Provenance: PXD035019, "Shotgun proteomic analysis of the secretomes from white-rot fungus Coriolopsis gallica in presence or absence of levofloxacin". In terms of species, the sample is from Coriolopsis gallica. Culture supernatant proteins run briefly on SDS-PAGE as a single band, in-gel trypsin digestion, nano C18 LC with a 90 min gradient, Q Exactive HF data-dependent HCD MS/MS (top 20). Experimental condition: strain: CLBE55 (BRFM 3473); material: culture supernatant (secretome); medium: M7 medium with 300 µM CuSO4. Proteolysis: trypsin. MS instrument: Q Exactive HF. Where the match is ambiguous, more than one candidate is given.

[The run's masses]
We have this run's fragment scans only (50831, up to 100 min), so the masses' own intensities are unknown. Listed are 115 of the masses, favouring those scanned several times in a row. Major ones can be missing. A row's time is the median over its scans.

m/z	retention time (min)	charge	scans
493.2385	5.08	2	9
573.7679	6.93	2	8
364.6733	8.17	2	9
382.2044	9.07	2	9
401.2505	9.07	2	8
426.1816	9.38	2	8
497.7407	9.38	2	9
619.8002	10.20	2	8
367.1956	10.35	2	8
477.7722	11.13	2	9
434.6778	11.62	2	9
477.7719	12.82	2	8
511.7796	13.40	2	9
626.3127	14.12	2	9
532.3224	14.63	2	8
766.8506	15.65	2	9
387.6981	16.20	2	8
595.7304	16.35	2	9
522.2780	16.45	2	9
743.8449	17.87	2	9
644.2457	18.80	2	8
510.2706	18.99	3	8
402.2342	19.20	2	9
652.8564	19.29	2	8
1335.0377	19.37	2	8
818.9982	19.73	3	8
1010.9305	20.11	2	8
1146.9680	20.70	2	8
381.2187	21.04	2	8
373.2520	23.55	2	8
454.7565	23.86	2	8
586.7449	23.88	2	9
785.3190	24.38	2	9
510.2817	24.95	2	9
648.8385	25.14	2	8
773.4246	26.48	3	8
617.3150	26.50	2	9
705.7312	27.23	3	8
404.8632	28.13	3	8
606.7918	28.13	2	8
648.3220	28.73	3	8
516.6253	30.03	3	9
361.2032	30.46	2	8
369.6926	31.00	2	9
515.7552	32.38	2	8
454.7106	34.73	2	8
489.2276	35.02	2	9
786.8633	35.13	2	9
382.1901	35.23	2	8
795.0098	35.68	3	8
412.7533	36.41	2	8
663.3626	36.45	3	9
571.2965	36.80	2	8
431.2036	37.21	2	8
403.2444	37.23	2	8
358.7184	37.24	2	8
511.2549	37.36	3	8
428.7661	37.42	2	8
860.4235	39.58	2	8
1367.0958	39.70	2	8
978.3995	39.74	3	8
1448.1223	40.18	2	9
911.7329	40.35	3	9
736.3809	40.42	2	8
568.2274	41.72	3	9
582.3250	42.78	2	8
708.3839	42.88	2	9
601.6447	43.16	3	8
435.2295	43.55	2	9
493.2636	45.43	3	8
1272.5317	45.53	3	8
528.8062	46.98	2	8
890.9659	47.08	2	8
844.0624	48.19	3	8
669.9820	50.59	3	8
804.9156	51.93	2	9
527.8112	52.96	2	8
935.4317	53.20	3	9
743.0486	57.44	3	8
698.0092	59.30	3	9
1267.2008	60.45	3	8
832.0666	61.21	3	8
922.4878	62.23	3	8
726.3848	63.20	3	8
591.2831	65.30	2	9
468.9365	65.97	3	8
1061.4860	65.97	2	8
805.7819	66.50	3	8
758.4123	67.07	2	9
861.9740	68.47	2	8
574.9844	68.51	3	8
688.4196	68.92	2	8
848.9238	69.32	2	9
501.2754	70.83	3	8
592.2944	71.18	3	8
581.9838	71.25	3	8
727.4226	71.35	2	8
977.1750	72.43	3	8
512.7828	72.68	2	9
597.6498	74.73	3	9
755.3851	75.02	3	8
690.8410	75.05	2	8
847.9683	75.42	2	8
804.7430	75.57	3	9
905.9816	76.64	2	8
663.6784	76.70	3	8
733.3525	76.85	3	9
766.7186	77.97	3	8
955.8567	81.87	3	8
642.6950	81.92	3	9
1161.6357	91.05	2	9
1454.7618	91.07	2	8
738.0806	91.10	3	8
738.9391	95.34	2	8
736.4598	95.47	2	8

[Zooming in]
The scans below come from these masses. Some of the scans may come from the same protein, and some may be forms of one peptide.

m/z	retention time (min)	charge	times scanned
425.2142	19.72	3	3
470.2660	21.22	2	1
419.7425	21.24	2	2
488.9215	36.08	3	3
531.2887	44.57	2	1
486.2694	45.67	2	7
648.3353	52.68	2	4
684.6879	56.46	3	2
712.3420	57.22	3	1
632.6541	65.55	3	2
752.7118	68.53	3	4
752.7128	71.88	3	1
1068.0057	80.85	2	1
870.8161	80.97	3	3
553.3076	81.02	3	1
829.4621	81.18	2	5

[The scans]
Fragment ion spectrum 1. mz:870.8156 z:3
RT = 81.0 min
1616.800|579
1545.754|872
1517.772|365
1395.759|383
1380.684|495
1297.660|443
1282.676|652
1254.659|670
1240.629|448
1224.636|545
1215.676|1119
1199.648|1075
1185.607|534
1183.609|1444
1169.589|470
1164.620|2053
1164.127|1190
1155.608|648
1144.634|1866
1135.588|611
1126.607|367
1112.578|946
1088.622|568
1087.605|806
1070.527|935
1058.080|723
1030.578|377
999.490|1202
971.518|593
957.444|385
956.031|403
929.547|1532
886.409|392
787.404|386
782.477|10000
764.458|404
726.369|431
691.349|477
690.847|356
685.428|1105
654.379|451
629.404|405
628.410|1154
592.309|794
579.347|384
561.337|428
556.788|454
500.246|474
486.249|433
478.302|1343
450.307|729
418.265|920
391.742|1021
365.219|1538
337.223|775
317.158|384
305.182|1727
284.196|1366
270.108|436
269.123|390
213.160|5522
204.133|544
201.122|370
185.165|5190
Fragment matches: 782.477 [y8] | 213.160 [b2] | 185.165 [a2] | 1164.620 [y23^2 13C] | 1144.634 [y12] | 305.182 [y3] | 365.219 [int(PGPL)] | 929.547 [y9] | 284.196 [b3] | 478.302 [int(PGPLI)] | 1164.127 [y23^2] | 628.410 [y6] | 1215.676 [y13] | 685.428 [y7] | 1199.648 [y24^2] | 391.742 [y8^2] | 418.265 [y4] | 1087.605 [y11] | 1058.080 [y21^2] | 1282.676 [b12] | 1155.608 [y23-NH3^2] | 1088.622 [y11 13C] | 204.133 [y2] | 1169.589 [b11] | 270.108 [int(PDG)] | 629.404 [y6 13C] | 764.458 [y8-H2O] | 956.031 [y19^2] | 579.347 [int(PGPLIT)] | 1395.759 [b13] | 1030.578 [y10] | 201.122 [y4-NH3^2] | 1126.607 [y12-H2O]
Possible identities:
1. VIAPDGFPRDTILAGGTFPGPLITGK [99%]
From: laccase (lcc1, Q9P8G4, Coriolopsis gallica)

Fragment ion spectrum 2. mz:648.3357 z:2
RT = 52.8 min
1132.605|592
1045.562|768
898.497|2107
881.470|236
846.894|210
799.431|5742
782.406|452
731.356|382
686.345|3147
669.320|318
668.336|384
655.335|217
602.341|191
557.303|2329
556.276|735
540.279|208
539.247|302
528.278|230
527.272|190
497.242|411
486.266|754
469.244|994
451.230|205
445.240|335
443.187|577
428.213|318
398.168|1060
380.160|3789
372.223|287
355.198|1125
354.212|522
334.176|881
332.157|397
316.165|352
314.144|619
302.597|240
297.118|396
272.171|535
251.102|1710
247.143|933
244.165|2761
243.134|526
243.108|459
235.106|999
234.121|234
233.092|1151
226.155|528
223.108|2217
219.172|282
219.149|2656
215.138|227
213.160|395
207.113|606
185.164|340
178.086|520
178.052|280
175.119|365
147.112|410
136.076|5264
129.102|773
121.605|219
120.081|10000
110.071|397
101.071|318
Fragment matches: 120.081 [Imm-F] | 799.431 [y7] | 136.076 [Imm-Y] | 380.160 [b3-H2O] | 686.345 [y6] | 244.165 [y2] | 219.149 [int(FV-CO)] | 557.303 [y5] | 223.108 [a2] | 898.497 [y8] | 251.102 [b2] | 233.092 [b2-H2O] | 355.198 [y3-NH3] | 398.168 [b3] | 235.106 [int(SF)] | 469.244 [y4-NH3] | 247.143 [int(FV)] | 334.176 [int(SFV)] | 129.102 [y1-H2O] | 1045.562 [y9] | 486.266 [y4] | 314.144 [int(ANQ)] | 207.113 [int(SF-CO)] | 1132.605 [y10] | 443.187 [int(EANQ)] | 226.155 [y2-H2O] | 243.134 [int(LE)] | 354.212 [y3-H2O] | 243.108 [int(NQ)] | 782.406 [y7-NH3] | 497.242 [b4] | 147.112 [y1] | 213.160 [int(VL)] | 668.336 [y6-H2O] | 316.165 [int(SFV-H2O)] | 185.164 [int(VL-CO)] | 101.071 [Imm-Q] | 428.213 [int(LEAN)] | 669.320 [y6-NH3] | 372.223 [y3] | 881.470 [y8-NH3] | 215.138 [int(LE-CO)] | 540.279 [y5-NH3]
Possible identities:
1. YSFVLEANQPK [99%]
From: laccase (lcc1, Q9P8G4, Coriolopsis gallica)

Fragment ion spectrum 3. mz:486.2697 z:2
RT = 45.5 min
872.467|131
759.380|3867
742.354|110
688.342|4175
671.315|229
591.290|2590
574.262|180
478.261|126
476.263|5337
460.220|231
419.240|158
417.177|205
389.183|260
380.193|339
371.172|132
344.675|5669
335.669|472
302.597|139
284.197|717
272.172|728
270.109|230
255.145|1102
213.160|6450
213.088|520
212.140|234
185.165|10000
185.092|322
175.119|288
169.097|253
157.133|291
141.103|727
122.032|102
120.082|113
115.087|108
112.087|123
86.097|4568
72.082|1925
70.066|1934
Relative to scan 1, this peptide measures about 1638.90 Da lighter. Recurring here: scan 1's b2 and b3. Moved by the same mass, divided by the ion's charge: that scan's y23^2 to 344.675 (y6^2 here), y24^2 to 380.193 (y7^2 here).
Fragment matches: 185.165 [a2] | 213.160 [b2] | 344.675 [y6^2] | 476.263 [y4] | 86.097 [Imm-L/I] | 688.342 [y6] | 759.380 [y7] | 591.290 [y5] | 70.066 [Imm-P] | 72.082 [Imm-V] | 255.145 [y2-NH3] | 272.172 [y2] | 141.103 [int(AP-CO)] | 284.197 [b3] | 213.088 [int(PD)] | 335.669 [y6-H2O^2] | 380.193 [y7^2] | 185.092 [int(PD-CO)] | 175.119 [y1] | 169.097 [int(AP)] | 270.109 [int(PDG)] | 671.315 [y6-NH3] | 417.177 [int(PDGF)] | 574.262 [y5-NH3] | 419.240 [y3] | 872.467 [y8] | 112.087 [Imm-R-NH3] | 120.082 [Imm-F] | 742.354 [y7-NH3]
Possible identities:
1. VIAPDGFPR [99%]
From: laccase (lcc1, Q9P8G4, Coriolopsis gallica)

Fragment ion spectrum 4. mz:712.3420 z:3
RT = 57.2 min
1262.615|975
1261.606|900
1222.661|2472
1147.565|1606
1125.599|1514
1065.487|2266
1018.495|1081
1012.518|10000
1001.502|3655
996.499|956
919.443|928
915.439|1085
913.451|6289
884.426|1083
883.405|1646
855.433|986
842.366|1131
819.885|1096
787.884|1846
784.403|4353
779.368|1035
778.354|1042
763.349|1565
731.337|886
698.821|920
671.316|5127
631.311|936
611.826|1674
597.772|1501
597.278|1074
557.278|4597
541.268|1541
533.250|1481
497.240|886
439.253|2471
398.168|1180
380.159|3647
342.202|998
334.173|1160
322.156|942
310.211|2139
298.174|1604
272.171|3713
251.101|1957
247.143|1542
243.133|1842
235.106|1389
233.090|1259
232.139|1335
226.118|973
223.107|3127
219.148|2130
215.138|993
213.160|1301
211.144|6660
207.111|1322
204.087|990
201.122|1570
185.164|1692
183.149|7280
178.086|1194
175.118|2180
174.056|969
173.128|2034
Relative to scan 2, the neutral mass is about 839.35 Da heavier. Recurring here: scan 2's b2, b3 and b4.
Fragment matches: 671.316 [y4] | 380.159 [b3-H2O] | 223.107 [a2] | 175.118 [y1] | 251.101 [b2] | 787.884 [y13-CH4SO^2] | 1147.565 [b10-H2O] | 763.349 [y12^2] | 597.772 [y9-NH3^2] | 233.090 [b2-H2O] | 398.168 [b3] | 334.173 [int(SFV)] | 842.366 [y6] | 819.885 [y13^2] | 778.354 [y6-CH4SO] | 779.368 [y6-CH4SO 13C] | 342.202 [int(VLE)] | 1262.615 [y10-CH4SO 13C] | 322.156 [y2] | 698.821 [y11^2] | 1261.606 [y10-CH4SO] | 497.240 [b4] | 731.337 [y12-CH4SO^2]
Possible identities:
1. YSFVLEANQP[+15.9949]KGNYWM[+15.9949]R [65%]
From: laccase (lcc1, Q9P8G4, Coriolopsis gallica), if the peptide is right

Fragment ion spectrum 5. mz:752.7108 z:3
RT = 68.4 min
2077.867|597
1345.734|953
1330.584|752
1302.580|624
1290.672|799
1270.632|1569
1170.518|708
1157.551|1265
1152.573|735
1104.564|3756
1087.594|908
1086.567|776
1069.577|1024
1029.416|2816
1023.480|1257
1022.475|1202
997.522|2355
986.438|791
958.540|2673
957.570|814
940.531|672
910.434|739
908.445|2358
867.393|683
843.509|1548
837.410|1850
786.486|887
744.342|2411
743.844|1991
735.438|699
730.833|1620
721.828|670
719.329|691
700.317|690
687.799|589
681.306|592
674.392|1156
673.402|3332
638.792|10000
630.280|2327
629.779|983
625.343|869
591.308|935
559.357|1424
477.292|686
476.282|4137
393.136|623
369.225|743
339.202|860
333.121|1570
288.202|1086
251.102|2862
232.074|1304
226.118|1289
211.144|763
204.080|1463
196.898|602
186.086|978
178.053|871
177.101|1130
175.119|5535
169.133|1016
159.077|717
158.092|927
Fragment matches: 175.119 [y1] | 673.402 [y6] | 958.540 [y9] | 843.509 [y8] | 559.357 [y5] | 1023.480 [b10 13C] | 1022.475 [b10] | 288.202 [y2] | 1069.577 [y10-H2O] | 186.086 [b2] | 158.092 [a2] | 1087.594 [y10] | 786.486 [y7] | 719.329 [b7] | 940.531 [y9-H2O] | 681.306 [int(PNHANF)]
Possible identities:
1. ANPNHANFVGFEN[+0.9840]GINSAILR [40%]
2. ANPNHAN[+0.9840]FVGFENGINSAILR [25%]
3. ANPN[+0.9840]HANFVGFENGINSAILR [20%]
From: laccase (lcc1, Q9P8G4, Coriolopsis gallica)

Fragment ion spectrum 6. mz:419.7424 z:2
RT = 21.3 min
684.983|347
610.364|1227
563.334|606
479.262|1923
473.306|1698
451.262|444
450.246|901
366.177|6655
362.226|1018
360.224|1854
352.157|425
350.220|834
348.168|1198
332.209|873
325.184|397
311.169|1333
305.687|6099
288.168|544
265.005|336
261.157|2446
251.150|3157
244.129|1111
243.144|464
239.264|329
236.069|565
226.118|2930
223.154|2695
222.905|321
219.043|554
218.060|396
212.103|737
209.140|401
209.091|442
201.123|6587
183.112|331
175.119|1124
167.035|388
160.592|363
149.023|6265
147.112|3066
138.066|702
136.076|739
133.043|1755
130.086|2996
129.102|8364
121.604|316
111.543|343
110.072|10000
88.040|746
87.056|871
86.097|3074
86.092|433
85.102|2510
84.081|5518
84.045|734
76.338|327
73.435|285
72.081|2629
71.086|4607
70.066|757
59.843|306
Fragment matches: 110.072 [Imm-H] | 129.102 [y1-H2O] | 366.177 [b3] | 201.123 [a2] | 305.687 [y5^2] | 84.081 [Imm-K-NH3] | 251.150 [int(LH)] | 86.097 [Imm-L/I] | 147.112 [y1] | 130.086 [y1-NH3] | 223.154 [int(LH-CO)] | 72.081 [Imm-V] | 261.157 [y2] | 479.262 [b4] | 360.224 [y3] | 473.306 [y4] | 610.364 [y5] | 348.168 [b3-H2O] | 244.129 [y2-NH3] | 362.226 [y6^2] | 87.056 [Imm-N] | 350.220 [int(HIV)] | 88.040 [a1] | 243.144 [y2-H2O] | 451.262 [a4]
Possible identities:
1. DLHIVNK [99%]
From: laccase (lcc1, Q9P8G4, Coriolopsis gallica)

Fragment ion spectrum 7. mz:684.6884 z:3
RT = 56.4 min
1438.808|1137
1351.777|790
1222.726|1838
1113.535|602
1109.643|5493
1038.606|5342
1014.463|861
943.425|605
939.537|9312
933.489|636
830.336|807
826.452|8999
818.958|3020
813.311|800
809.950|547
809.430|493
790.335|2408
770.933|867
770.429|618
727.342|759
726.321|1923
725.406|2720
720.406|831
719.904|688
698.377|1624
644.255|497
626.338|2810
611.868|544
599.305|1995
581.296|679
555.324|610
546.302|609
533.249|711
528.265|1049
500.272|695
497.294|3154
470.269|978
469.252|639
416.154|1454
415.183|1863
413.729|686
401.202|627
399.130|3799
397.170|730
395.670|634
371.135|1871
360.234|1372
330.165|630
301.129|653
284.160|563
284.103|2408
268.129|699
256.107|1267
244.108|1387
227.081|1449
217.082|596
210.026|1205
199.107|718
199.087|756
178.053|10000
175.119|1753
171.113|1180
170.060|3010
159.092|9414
Fragment matches: 159.092 [Imm-W] | 939.537 [y8] | 826.452 [y7] | 1109.643 [y10] | 1038.606 [y9] | 497.294 [y4] | 818.958 [y15^2] | 626.338 [y5] | 725.406 [y6] | 599.305 [int(PTSELA)] | 415.183 [int(PTSE)] | 1222.726 [y11] | 175.119 [y1] | 416.154 [b4] | 244.108 [b2] | 360.234 [y3] | 171.113 [int(AV)] | 1438.808 [y13] | 528.265 [int(PTSEL)] | 470.269 [y8^2] | 770.933 [y14^2 13C] | 1014.463 [b10] | 720.406 [y13^2 13C] | 830.336 [b8] | 1351.777 [y12] | 199.107 [int(PT)] | 719.904 [y13^2] | 413.729 [y7^2] | 301.129 [b3] | 933.489 [y18^2] | 330.165 [int(SEL)] | 401.202 [int(SELA)] | 770.429 [y14^2] | 555.324 [y10^2] | 943.425 [b9] | 217.082 [int(SE)] | 809.950 [y15-H2O^2] | 611.868 [y11^2] | 809.430 [y7-NH3]
Possible identities:
1. WGGDPTSELAVITVEHGKR [99%]
From: laccase (lcc1, Q9P8G4, Coriolopsis gallica)

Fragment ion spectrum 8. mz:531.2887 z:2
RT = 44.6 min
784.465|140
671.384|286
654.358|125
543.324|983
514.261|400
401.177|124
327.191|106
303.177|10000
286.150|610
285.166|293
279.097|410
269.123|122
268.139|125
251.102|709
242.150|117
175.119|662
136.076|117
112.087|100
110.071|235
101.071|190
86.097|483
Fragment matches: 303.177 [y2] | 175.119 [y1] | 286.150 [y2-NH3] | 86.097 [Imm-L/I] | 285.166 [y2-H2O] | 101.071 [a1] | 242.150 [b2] | 112.087 [Imm-R-NH3]
Possible identities:
1. QLDIFAAQR [45%]
From: laccase (lcc1, Q9P8G4, Coriolopsis gallica), if the peptide is right

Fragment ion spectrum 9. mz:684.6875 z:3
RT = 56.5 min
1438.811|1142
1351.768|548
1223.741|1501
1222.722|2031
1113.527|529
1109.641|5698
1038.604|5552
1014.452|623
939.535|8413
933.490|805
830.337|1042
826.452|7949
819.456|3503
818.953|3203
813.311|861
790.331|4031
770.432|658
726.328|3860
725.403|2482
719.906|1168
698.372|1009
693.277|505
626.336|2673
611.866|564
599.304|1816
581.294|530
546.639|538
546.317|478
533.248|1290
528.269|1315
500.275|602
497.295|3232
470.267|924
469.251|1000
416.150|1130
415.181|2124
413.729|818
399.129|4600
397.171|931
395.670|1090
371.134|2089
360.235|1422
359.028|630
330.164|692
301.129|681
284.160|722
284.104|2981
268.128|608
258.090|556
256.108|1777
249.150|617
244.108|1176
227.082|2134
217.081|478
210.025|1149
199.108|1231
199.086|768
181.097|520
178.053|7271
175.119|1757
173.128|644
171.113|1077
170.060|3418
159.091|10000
The same precursor as scan 7 and at about the same time. Recurring here: that scan's y11, y11^2, y12, y13, y13^2, y14^2, y15^2 and y18^2.
Fragment matches: 159.091 [Imm-W] | 939.535 [y8] | 826.452 [y7] | 1109.641 [y10] | 1038.604 [y9] | 819.456 [y15^2 13C] | 497.295 [y4] | 818.953 [y15^2] | 626.336 [y5] | 725.403 [y6] | 415.181 [int(PTSE)] | 1222.722 [y11] | 599.304 [int(PTSELA)] | 175.119 [y1] | 1223.741 [y11 13C] | 360.235 [y3] | 528.269 [int(PTSEL)] | 199.108 [int(PT)] | 244.108 [b2] | 719.906 [y13^2] | 1438.811 [y13] | 171.113 [int(AV)] | 830.337 [b8] | 470.267 [y8^2] | 413.729 [y7^2] | 933.490 [y18^2] | 330.164 [int(SEL)] | 301.129 [b3] | 770.432 [y14^2] | 1014.452 [b10] | 249.150 [y4^2] | 611.866 [y11^2] | 1351.768 [y12] | 1113.527 [b11] | 181.097 [int(PT-H2O)] | 217.081 [int(SE)] | 546.317 [y10-H2O^2]
Possible identities:
1. WGGDPTSELAVITVEHGKR [99%]
From: laccase (lcc1, Q9P8G4, Coriolopsis gallica)

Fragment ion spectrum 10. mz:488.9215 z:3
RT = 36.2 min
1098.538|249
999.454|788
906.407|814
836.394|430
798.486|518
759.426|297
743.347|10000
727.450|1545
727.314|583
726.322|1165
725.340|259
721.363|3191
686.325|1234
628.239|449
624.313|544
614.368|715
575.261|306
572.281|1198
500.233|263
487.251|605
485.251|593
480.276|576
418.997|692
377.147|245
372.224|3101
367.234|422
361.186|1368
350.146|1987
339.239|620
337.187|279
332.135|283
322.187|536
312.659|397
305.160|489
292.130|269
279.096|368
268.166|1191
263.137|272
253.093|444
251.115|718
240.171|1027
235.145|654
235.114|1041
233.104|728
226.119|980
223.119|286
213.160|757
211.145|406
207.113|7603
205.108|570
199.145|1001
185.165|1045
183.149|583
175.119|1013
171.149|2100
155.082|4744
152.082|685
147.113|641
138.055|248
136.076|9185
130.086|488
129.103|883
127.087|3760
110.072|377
Fragment matches: 136.076 [Imm-Y] | 155.082 [b2] | 127.087 [a2] | 721.363 [y6] | 372.224 [y3] | 171.149 [int(VV-CO)] | 350.146 [int(DPH)] | 361.186 [y6^2] | 268.166 [b3] | 185.165 [int(IV-CO)] | 240.171 [a3] | 199.145 [int(VV)] | 226.119 [int(PQ)] | 129.103 [y1-H2O] | 999.454 [y8] | 213.160 [int(IV)] | 235.145 [int(VY-CO)] | 147.113 [y1] | 339.239 [a4] | 487.251 [y4] | 183.149 [int(PI-CO)] | 624.313 [y5] | 130.086 [y1-NH3] | 253.093 [int(HD)] | 836.394 [y7] | 367.234 [b4] | 211.145 [int(PI)] | 312.659 [y5^2] | 110.072 [Imm-H] | 279.096 [int(YD)] | 575.261 [int(PHDPQ)] | 263.137 [int(VY)] | 500.233 [y8^2]
Possible identities:
1. GPIVVYDPHDPQK [99%]
From: laccase (lcc1, Q9P8G4, Coriolopsis gallica)

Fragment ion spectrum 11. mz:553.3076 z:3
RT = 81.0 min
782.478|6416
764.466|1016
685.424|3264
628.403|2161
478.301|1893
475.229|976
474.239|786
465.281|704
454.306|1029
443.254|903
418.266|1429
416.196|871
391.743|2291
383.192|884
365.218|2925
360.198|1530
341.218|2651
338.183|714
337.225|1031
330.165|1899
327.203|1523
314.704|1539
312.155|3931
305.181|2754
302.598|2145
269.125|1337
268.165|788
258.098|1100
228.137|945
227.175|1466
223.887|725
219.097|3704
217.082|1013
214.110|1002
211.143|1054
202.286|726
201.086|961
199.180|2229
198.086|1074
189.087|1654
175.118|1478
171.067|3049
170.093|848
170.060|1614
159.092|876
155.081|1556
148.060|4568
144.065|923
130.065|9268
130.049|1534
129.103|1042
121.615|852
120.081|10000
Compared with scan 1, the neutral mass is about 952.52 Da lighter. Shared peaks include scan 1's y3, y4, y6, y7, y8 and y8^2.
Fragment matches: 120.081 [Imm-F] | 782.478 [y8] | 312.155 [b3-H2O] | 685.424 [y7] | 365.218 [int(PGPL)] | 305.181 [y3] | 391.743 [y8^2] | 628.403 [y6] | 330.165 [b3] | 478.301 [int(PGPLI)] | 189.087 [a2] | 314.704 [y6^2] | 418.266 [y4] | 129.103 [y1-H2O] | 764.466 [y8-H2O] | 217.082 [b2] | 443.254 [b4] | 268.165 [int(GPL)] | 465.281 [y9^2]
Possible identities:
1. DTILAGGTFPGPLITGK [90%]
From: laccase (lcc1, Q9P8G4, Coriolopsis gallica)

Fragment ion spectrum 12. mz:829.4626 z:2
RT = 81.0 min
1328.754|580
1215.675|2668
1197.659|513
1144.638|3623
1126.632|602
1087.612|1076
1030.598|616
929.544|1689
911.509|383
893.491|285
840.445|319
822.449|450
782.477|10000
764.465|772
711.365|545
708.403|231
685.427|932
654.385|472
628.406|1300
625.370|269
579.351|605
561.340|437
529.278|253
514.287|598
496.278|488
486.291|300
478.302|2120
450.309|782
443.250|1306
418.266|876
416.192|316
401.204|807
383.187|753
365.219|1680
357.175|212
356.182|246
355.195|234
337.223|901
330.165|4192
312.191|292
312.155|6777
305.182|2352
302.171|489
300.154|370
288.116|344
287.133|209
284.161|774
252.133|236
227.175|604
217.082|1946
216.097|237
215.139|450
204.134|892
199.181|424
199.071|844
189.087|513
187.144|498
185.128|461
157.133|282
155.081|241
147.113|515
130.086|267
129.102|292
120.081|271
Same neutral mass as scan 11, in a different charge state and at about the same time. Shared peaks include that scan's b2, b3, b4, y3, y4, y6, y7 and y8.
Fragment matches: 782.477 [y8] | 312.155 [b3-H2O] | 330.165 [b3] | 1144.638 [y12] | 1215.675 [y13] | 305.182 [y3] | 478.302 [int(PGPLI)] | 217.082 [b2] | 929.544 [y9] | 365.219 [int(PGPL)] | 443.250 [b4] | 628.406 [y6] | 1087.612 [y11] | 685.427 [y7] | 204.134 [y2] | 418.266 [y4] | 199.071 [b2-H2O] | 764.465 [y8-H2O] | 1030.598 [y10] | 579.351 [int(PGPLIT)] | 227.175 [int(IL)] | 1126.632 [y12-H2O] | 514.287 [b5] | 1328.754 [y14] | 711.365 [b8-H2O] | 147.113 [y1] | 1197.659 [y13-H2O] | 189.087 [a2] | 187.144 [int(TI-CO)] | 302.171 [a3] | 496.278 [b5-H2O] | 185.128 [int(LA)] | 215.139 [int(TI)] | 199.181 [int(IL-CO)] | 486.291 [a5] | 129.102 [y1-H2O] | 157.133 [int(LA-CO)] | 120.081 [Imm-F] | 130.086 [y1-NH3] | 155.081 [int(PG)] | 216.097 [int(GGT)] | 252.133 [int(PGP)] | 287.133 [int(AGGT)]
Possible identities:
1. DTILAGGTFPGPLITGK [99%]
From: laccase (lcc1, Q9P8G4, Coriolopsis gallica)

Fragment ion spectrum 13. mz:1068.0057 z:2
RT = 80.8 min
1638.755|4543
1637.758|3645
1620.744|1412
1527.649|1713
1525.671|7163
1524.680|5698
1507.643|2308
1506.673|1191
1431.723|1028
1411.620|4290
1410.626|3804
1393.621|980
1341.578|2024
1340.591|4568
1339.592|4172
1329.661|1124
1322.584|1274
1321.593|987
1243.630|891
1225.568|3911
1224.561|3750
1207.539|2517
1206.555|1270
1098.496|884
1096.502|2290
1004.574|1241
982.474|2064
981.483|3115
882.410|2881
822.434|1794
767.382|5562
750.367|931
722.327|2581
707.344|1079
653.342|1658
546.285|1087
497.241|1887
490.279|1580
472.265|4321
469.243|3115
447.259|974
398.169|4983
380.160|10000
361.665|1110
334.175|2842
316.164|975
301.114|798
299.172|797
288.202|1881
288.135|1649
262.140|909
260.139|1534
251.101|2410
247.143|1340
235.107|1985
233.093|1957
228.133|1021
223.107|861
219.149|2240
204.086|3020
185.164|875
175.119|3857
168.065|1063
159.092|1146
Fragment matches: 380.160 [b3-H2O] | 1525.671 [y12] | 398.169 [b3] | 1638.755 [y13] | 175.119 [y1] | 469.243 [a4] | 334.175 [int(SFV)] | 251.101 [b2] | 1507.643 [y12-H2O] | 233.093 [b2-H2O] | 497.241 [b4] | 1620.744 [y13-H2O] | 159.092 [Imm-W] | 316.164 [int(SFV-H2O)] | 447.259 [int(SFVL)] | 223.107 [a2]
Possible identities:
1. YSFVLEANQPKGNYW[+15.9949]M[+15.9949]R [20%]
2. YSFVLEANQP[+15.9949]KGNYWM[+15.9949]R [15%]
From: laccase (lcc1, Q9P8G4, Coriolopsis gallica), if the peptide is right

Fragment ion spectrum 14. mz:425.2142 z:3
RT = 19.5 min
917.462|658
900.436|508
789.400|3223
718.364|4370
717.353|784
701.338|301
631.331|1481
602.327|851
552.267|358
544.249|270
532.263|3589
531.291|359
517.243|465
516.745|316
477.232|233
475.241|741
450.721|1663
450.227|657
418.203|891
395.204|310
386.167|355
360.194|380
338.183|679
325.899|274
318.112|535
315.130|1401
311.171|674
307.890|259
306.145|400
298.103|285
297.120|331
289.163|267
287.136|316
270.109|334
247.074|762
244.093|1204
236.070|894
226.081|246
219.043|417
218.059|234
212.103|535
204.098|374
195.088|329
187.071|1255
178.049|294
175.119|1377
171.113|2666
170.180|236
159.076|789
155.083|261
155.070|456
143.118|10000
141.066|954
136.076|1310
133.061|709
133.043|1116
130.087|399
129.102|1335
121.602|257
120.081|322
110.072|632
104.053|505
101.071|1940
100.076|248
Fragment matches: none made
Possible identities: unidentified

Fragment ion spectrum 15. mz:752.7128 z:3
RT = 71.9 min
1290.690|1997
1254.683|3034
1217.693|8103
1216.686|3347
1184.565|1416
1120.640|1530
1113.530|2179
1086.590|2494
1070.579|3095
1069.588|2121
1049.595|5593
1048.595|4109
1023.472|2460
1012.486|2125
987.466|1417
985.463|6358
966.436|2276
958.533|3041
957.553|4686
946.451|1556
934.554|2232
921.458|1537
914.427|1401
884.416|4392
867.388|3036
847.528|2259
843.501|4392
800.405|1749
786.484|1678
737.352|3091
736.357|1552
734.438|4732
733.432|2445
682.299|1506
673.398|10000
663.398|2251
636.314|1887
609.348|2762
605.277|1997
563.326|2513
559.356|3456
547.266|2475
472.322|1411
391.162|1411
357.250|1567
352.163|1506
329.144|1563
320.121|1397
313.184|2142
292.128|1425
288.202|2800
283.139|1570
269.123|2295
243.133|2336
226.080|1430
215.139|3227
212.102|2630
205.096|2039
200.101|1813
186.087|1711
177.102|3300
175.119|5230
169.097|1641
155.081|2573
Fragment matches: 673.398 [y6] | 175.119 [y1] | 957.553 [y9] | 843.501 [y8] | 559.356 [y5] | 867.388 [b8] | 288.202 [y2] | 1086.590 [y10] | 1023.472 [b10] | 966.436 [b9] | 605.277 [b6] | 1290.690 [y12] | 186.087 [b2] | 786.484 [y7] | 283.139 [b3] | 921.458 [y17-H2O^2] | 682.299 [int(PNHAN[+0.9840]F)] | 391.162 [int(FEN)] | 472.322 [y4]
Possible identities:
1. ANPNHAN[+0.9840]FVGFENGINSAILR [85%]
2. ANPN[+0.9840]HANFVGFENGINSAILR [10%]
From: laccase (lcc1, Q9P8G4, Coriolopsis gallica)

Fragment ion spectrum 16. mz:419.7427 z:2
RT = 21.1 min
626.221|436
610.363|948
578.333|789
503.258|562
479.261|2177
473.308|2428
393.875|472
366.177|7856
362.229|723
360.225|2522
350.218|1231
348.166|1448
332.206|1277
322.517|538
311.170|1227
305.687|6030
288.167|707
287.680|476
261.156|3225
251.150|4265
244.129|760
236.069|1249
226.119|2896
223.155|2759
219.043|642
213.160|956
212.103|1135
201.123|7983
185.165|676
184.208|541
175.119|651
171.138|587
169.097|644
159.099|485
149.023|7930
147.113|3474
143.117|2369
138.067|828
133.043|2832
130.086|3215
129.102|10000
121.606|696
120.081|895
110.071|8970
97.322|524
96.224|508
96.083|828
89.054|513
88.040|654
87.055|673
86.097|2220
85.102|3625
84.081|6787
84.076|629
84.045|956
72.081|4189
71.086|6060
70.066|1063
The same precursor as scan 6 and at about the same time. Recurring here: scan 6's b4, y1, y2, y3, y4, y5, y5^2 and y6^2.
Fragment matches: 129.102 [y1-H2O] | 110.071 [Imm-H] | 201.123 [a2] | 366.177 [b3] | 84.081 [Imm-K-NH3] | 305.687 [y5^2] | 251.150 [int(LH)] | 72.081 [Imm-V] | 147.113 [y1] | 261.156 [y2] | 130.086 [y1-NH3] | 223.155 [int(LH-CO)] | 360.225 [y3] | 473.308 [y4] | 86.097 [Imm-L/I] | 479.261 [b4] | 348.166 [b3-H2O] | 350.218 [int(HIV)] | 213.160 [int(IV)] | 610.363 [y5] | 578.333 [b5] | 244.129 [y2-NH3] | 362.229 [y6^2] | 185.165 [int(IV-CO)] | 87.055 [Imm-N] | 88.040 [a1]
Possible identities:
1. DLHIVNK [99%]
From: laccase (lcc1, Q9P8G4, Coriolopsis gallica)

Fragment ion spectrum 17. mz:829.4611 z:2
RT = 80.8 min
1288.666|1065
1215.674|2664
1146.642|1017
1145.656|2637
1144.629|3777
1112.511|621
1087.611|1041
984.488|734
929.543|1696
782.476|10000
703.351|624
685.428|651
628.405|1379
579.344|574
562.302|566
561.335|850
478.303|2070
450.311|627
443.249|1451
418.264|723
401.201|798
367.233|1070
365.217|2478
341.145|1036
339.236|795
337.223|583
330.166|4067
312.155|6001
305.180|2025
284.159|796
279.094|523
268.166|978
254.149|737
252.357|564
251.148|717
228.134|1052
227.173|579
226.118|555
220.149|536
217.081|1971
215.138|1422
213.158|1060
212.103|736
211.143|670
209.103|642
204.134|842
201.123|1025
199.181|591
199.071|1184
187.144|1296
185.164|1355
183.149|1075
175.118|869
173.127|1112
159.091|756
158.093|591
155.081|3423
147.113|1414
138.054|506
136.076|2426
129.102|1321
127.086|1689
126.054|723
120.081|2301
The same precursor as scan 12 and at about the same time. Shared peaks include scan 12's y4, y6, y7, y8, y9, y11, y12 and y13.
Fragment matches: 782.476 [y8] | 312.155 [b3-H2O] | 330.166 [b3] | 1144.629 [y12] | 155.081 [int(PG)] | 1215.674 [y13] | 365.217 [int(PGPL)] | 120.081 [Imm-F] | 478.303 [int(PGPLI)] | 305.180 [y3] | 217.081 [b2] | 929.543 [y9] | 127.086 [int(PG-CO)] | 443.249 [b4] | 215.138 [int(TI)] | 147.113 [y1] | 628.405 [y6] | 129.102 [y1-H2O] | 187.144 [int(TI-CO)] | 199.071 [b2-H2O] | 183.149 [int(PL-CO)] | 1087.611 [y11] | 268.166 [int(GPL)] | 204.134 [y2] | 418.264 [y4] | 211.143 [int(PL)] | 685.428 [y7] | 199.181 [int(IL-CO)] | 227.173 [int(IL)] | 579.344 [int(PGPLIT)]
Possible identities:
1. DTILAGGTFPGPLITGK [99%]
From: laccase (lcc1, Q9P8G4, Coriolopsis gallica)

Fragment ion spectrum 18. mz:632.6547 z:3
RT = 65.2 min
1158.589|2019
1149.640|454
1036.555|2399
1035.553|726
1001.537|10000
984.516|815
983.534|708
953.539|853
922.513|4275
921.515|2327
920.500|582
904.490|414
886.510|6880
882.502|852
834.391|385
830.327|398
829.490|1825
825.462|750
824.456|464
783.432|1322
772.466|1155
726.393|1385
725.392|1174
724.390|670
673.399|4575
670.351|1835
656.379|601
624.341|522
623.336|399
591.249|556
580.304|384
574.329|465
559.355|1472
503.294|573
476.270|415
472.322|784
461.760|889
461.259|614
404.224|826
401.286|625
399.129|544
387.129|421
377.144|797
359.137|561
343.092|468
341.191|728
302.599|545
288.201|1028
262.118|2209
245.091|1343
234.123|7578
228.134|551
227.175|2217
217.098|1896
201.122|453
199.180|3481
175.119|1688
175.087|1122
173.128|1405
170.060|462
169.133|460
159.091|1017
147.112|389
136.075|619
Relative to scan 9, this peptide measures about 156.10 Da lighter. Recurring here: scan 9's b8. Shifted by that mass: that scan's y4 to 341.191 (y3 here), y7 to 670.351 (y6 here), y8 to 783.432 (y7 here), y9 to 882.502 (y8 here), y10 to 953.539 (y9 here).
Fragment matches: 670.351 [y6] | 783.432 [y7] | 159.091 [Imm-W] | 953.539 [y9] | 882.502 [y8] | 341.191 [y3] | 830.327 [b8] | 147.112 [y1]
Possible identities:
1. WGGDPTSELAVITVEHGK [90%]
From: laccase (lcc1, Q9P8G4, Coriolopsis gallica)

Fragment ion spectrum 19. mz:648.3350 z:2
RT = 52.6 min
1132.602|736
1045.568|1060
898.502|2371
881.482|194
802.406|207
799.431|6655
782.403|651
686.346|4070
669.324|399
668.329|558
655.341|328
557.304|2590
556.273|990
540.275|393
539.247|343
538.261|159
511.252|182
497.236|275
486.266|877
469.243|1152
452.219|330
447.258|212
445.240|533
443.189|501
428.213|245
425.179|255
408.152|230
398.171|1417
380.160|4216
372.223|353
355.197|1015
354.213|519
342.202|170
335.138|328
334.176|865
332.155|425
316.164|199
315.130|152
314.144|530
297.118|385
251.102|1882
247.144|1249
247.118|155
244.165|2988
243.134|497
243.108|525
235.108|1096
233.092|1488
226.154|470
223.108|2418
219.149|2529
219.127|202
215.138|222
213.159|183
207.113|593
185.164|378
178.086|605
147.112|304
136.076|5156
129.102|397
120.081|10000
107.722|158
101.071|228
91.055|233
Same precursor as scan 2 and at about the same time. The peaks in common include scan 2's y3, y4, y5, y6, y7, y8, y9 and y10.
Fragment matches: 120.081 [Imm-F] | 799.431 [y7] | 136.076 [Imm-Y] | 380.160 [b3-H2O] | 686.346 [y6] | 244.165 [y2] | 557.304 [y5] | 219.149 [int(FV-CO)] | 223.108 [a2] | 898.502 [y8] | 251.102 [b2] | 233.092 [b2-H2O] | 398.171 [b3] | 247.144 [int(FV)] | 469.243 [y4-NH3] | 235.108 [int(SF)] | 1045.568 [y9] | 355.197 [y3-NH3] | 486.266 [y4] | 334.176 [int(SFV)] | 1132.602 [y10] | 782.403 [y7-NH3] | 207.113 [int(SF-CO)] | 668.329 [y6-H2O] | 314.144 [int(ANQ)] | 243.108 [int(NQ)] | 354.213 [y3-H2O] | 443.189 [int(EANQ)] | 243.134 [int(LE)] | 226.154 [y2-H2O] | 669.324 [y6-NH3] | 129.102 [y1-H2O] | 540.275 [y5-NH3] | 297.118 [int(EAN-H2O)] | 185.164 [int(VL-CO)] | 372.223 [y3] | 147.112 [y1] | 497.236 [b4] | 428.213 [int(LEAN)] | 101.071 [Imm-Q] | 215.138 [int(LE-CO)] | 447.258 [int(SFVL)] | 316.164 [int(SFV-H2O)] | 213.159 [int(VL)] | 342.202 [int(VLE)] | 315.130 [int(EAN)]
Possible identities:
1. YSFVLEANQPK [99%]
From: laccase (lcc1, Q9P8G4, Coriolopsis gallica)

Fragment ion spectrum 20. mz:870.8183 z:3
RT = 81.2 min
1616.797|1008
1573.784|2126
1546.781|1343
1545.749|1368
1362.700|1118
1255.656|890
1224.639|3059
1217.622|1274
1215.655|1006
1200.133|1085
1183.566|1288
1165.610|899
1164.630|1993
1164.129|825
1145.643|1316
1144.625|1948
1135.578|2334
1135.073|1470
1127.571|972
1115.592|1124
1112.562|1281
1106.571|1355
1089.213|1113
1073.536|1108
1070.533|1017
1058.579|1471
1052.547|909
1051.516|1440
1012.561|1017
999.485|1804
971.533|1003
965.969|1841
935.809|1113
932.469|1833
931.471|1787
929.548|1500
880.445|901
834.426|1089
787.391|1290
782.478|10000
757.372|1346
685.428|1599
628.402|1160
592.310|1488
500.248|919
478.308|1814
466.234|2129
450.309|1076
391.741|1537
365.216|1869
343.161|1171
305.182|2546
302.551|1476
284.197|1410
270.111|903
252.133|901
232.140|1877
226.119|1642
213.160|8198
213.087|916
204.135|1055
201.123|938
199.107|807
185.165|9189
Same precursor as scan 1 and at about the same time. Recurring here: that scan's y6, y7, y8, y8^2, y9, y12, y13 and y23^2.
Fragment matches: 782.478 [y8] | 185.165 [a2] | 213.160 [b2] | 305.182 [y3] | 1164.630 [y23^2 13C] | 1144.625 [y12] | 365.216 [int(PGPL)] | 478.308 [int(PGPLI)] | 685.428 [y7] | 391.741 [y8^2] | 929.548 [y9] | 1051.516 [b10-NH3] | 284.197 [b3] | 1145.643 [y12 13C] | 628.402 [y6] | 1115.592 [y22^2] | 204.135 [y2] | 1215.655 [y13] | 201.123 [y4-NH3^2] | 213.087 [int(PD)] | 270.111 [int(PDG)] | 252.133 [int(PGP)] | 1164.129 [y23^2]
Possible identities:
1. VIAPDGFPRDTILAGGTFPGPLITGK [90%]
From: laccase (lcc1, Q9P8G4, Coriolopsis gallica)

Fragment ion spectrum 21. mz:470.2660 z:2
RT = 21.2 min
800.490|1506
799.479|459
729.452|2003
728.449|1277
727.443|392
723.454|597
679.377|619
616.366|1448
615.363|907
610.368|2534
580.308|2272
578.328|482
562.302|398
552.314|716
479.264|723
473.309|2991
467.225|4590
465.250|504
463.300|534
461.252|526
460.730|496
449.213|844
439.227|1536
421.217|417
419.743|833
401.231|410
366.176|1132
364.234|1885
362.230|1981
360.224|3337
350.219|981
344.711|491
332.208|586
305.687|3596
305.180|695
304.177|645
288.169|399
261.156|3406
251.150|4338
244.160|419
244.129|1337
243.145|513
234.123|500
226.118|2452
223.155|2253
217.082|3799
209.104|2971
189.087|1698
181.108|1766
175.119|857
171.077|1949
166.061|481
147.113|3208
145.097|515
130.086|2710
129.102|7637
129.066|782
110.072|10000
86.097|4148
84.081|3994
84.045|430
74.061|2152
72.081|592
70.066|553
Relative to scan 16, the neutral mass is about 101.05 Da heavier. The peaks in common include scan 16's y1, y2, y3, y4, y5, y5^2 and y6^2. Shifted by that mass: scan 16's b3 to 467.225 (b4 here), b4 to 580.308 (b5 here), b5 to 679.377 (b6 here).
Fragment matches: 110.072 [Imm-H] | 129.102 [y1-H2O] | 467.225 [b4] | 251.150 [int(LH)] | 86.097 [Imm-L/I] | 84.081 [Imm-K-NH3] | 217.082 [b2] | 305.687 [y5^2] | 261.156 [y2] | 360.224 [y3] | 147.113 [y1] | 473.309 [y4] | 130.086 [y1-NH3] | 610.368 [y5] | 580.308 [b5] | 223.155 [int(LH-CO)] | 74.061 [a1] | 362.230 [y6^2] | 364.234 [int(LHI)] | 189.087 [a2] | 439.227 [a4] | 244.129 [y2-NH3] | 366.176 [int(DLH)] | 350.219 [int(HIV)] | 449.213 [b4-H2O] | 419.743 [y7^2] | 479.264 [int(DLHI)] | 552.314 [a5] | 679.377 [b6] | 723.454 [y6] | 72.081 [Imm-V] | 463.300 [int(LHIV)] | 243.145 [y2-H2O] | 562.302 [b5-H2O]
Possible identities:
1. TDLHIVNK [99%]
From: laccase (lcc1, Q9P8G4, Coriolopsis gallica)

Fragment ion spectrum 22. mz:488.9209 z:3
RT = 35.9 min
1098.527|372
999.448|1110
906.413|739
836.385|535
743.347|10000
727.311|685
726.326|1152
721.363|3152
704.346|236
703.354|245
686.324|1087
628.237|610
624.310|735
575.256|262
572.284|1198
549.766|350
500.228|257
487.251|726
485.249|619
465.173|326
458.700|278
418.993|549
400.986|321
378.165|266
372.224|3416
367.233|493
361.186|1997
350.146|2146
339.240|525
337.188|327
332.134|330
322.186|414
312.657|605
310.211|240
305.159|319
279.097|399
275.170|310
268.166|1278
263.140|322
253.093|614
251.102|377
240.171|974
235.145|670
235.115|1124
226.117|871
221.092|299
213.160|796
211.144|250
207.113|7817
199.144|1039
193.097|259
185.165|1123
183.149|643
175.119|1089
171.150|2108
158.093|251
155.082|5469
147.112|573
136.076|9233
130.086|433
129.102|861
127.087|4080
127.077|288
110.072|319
Same precursor as scan 10 and at about the same time. Shared peaks include that scan's y4, y5, y5^2, y6, y6^2, y7, y8 and y8^2.
Fragment matches: 136.076 [Imm-Y] | 155.082 [b2] | 127.087 [a2] | 372.224 [y3] | 721.363 [y6] | 350.146 [int(DPH)] | 171.150 [int(VV-CO)] | 361.186 [y6^2] | 268.166 [b3] | 235.115 [int(PH)] | 185.165 [int(IV-CO)] | 999.448 [y8] | 199.144 [int(VV)] | 240.171 [a3] | 226.117 [int(PQ)] | 129.102 [y1-H2O] | 213.160 [int(IV)] | 624.310 [y5] | 487.251 [y4] | 235.145 [int(VY-CO)] | 183.149 [int(PI-CO)] | 253.093 [int(HD)] | 312.657 [y5^2] | 147.112 [y1] | 836.385 [y7] | 339.240 [a4] | 367.233 [b4] | 130.086 [y1-NH3] | 279.097 [int(YD)] | 251.102 [int(YD-CO)] | 1098.527 [y9] | 549.766 [y9^2] | 465.173 [int(DPHD)] | 263.140 [int(VY)] | 110.072 [Imm-H] | 275.170 [y2] | 378.165 [int(VYD)] | 575.256 [int(PHDPQ)] | 500.228 [y8^2] | 211.144 [int(PI)] | 703.354 [y6-H2O] | 310.211 [int(PIV)]
Possible identities:
1. GPIVVYDPHDPQK [99%]
From: laccase (lcc1, Q9P8G4, Coriolopsis gallica)

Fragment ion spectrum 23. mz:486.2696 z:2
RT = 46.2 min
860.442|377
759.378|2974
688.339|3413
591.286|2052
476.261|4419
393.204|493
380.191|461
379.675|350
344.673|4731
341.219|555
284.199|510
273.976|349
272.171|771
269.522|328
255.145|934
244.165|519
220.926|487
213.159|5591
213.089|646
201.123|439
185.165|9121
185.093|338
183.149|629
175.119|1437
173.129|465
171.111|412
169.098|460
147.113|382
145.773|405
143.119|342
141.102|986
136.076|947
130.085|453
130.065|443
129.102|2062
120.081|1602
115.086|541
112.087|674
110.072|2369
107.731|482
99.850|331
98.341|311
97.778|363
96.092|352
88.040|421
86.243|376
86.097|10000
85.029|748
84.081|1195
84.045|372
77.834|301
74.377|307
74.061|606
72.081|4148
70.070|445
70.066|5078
The same precursor as scan 3. Shared peaks include that scan's y1, y2, y4, y5, y6, y6^2, y7 and y7^2.
Fragment matches: 86.097 [Imm-L/I] | 185.165 [a2] | 213.159 [b2] | 70.066 [Imm-P] | 344.673 [y6^2] | 476.261 [y4] | 72.081 [Imm-V] | 688.339 [y6] | 759.378 [y7] | 591.286 [y5] | 120.081 [Imm-F] | 175.119 [y1] | 141.102 [int(AP-CO)] | 255.145 [y2-NH3] | 272.171 [y2] | 112.087 [Imm-R-NH3] | 213.089 [int(PD)] | 284.199 [b3] | 380.191 [y7^2] | 169.098 [int(AP)] | 88.040 [Imm-D] | 185.093 [int(PD-CO)]
Possible identities:
1. VIAPDGFPR [99%]
From: laccase (lcc1, Q9P8G4, Coriolopsis gallica)

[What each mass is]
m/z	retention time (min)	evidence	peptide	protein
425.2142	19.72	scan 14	unknown	-
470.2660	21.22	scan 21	TDLHIVNK	lcc1
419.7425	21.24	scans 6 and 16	DLHIVNK	lcc1
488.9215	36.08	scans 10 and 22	GPIVVYDPHDPQK	lcc1
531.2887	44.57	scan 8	QLDIFAAQR (only a guess)	lcc1, if the peptide is right
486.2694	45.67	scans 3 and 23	VIAPDGFPR	lcc1
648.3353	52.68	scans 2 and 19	YSFVLEANQPK	lcc1
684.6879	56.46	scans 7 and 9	WGGDPTSELAVITVEHGKR	lcc1
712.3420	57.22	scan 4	YSFVLEANQP[+15.9949]KGNYWM[+15.9949]R (uncertain)	lcc1, if the peptide is right
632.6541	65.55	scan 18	WGGDPTSELAVITVEHGK	lcc1
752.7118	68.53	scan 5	ANPNHANFVGFEN[+0.9840]GINSAILR (site uncertain)	lcc1
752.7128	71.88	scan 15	ANPNHAN[+0.9840]FVGFENGINSAILR (site uncertain)	lcc1
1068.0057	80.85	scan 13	YSFVLEANQPKGNYW[+15.9949]M[+15.9949]R (only a guess)	lcc1, if the peptide is right
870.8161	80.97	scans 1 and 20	VIAPDGFPRDTILAGGTFPGPLITGK	lcc1
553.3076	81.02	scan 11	DTILAGGTFPGPLITGK	lcc1
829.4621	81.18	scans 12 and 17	DTILAGGTFPGPLITGK	lcc1

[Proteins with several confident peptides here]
- Scans 1, 2, 3, 5, 6, 7, 9, 10, 11, 12, 15, 16, 17, 18, 19, 20, 21, 22 and 23: 10 peptides of laccase (lcc1, Q9P8G4, Coriolopsis gallica). These scans cover residues 29-62, 145-157, 199-217, 266-276 and 283-303 of its 517 residues. Scans 4, 8 and 13 may belong here too.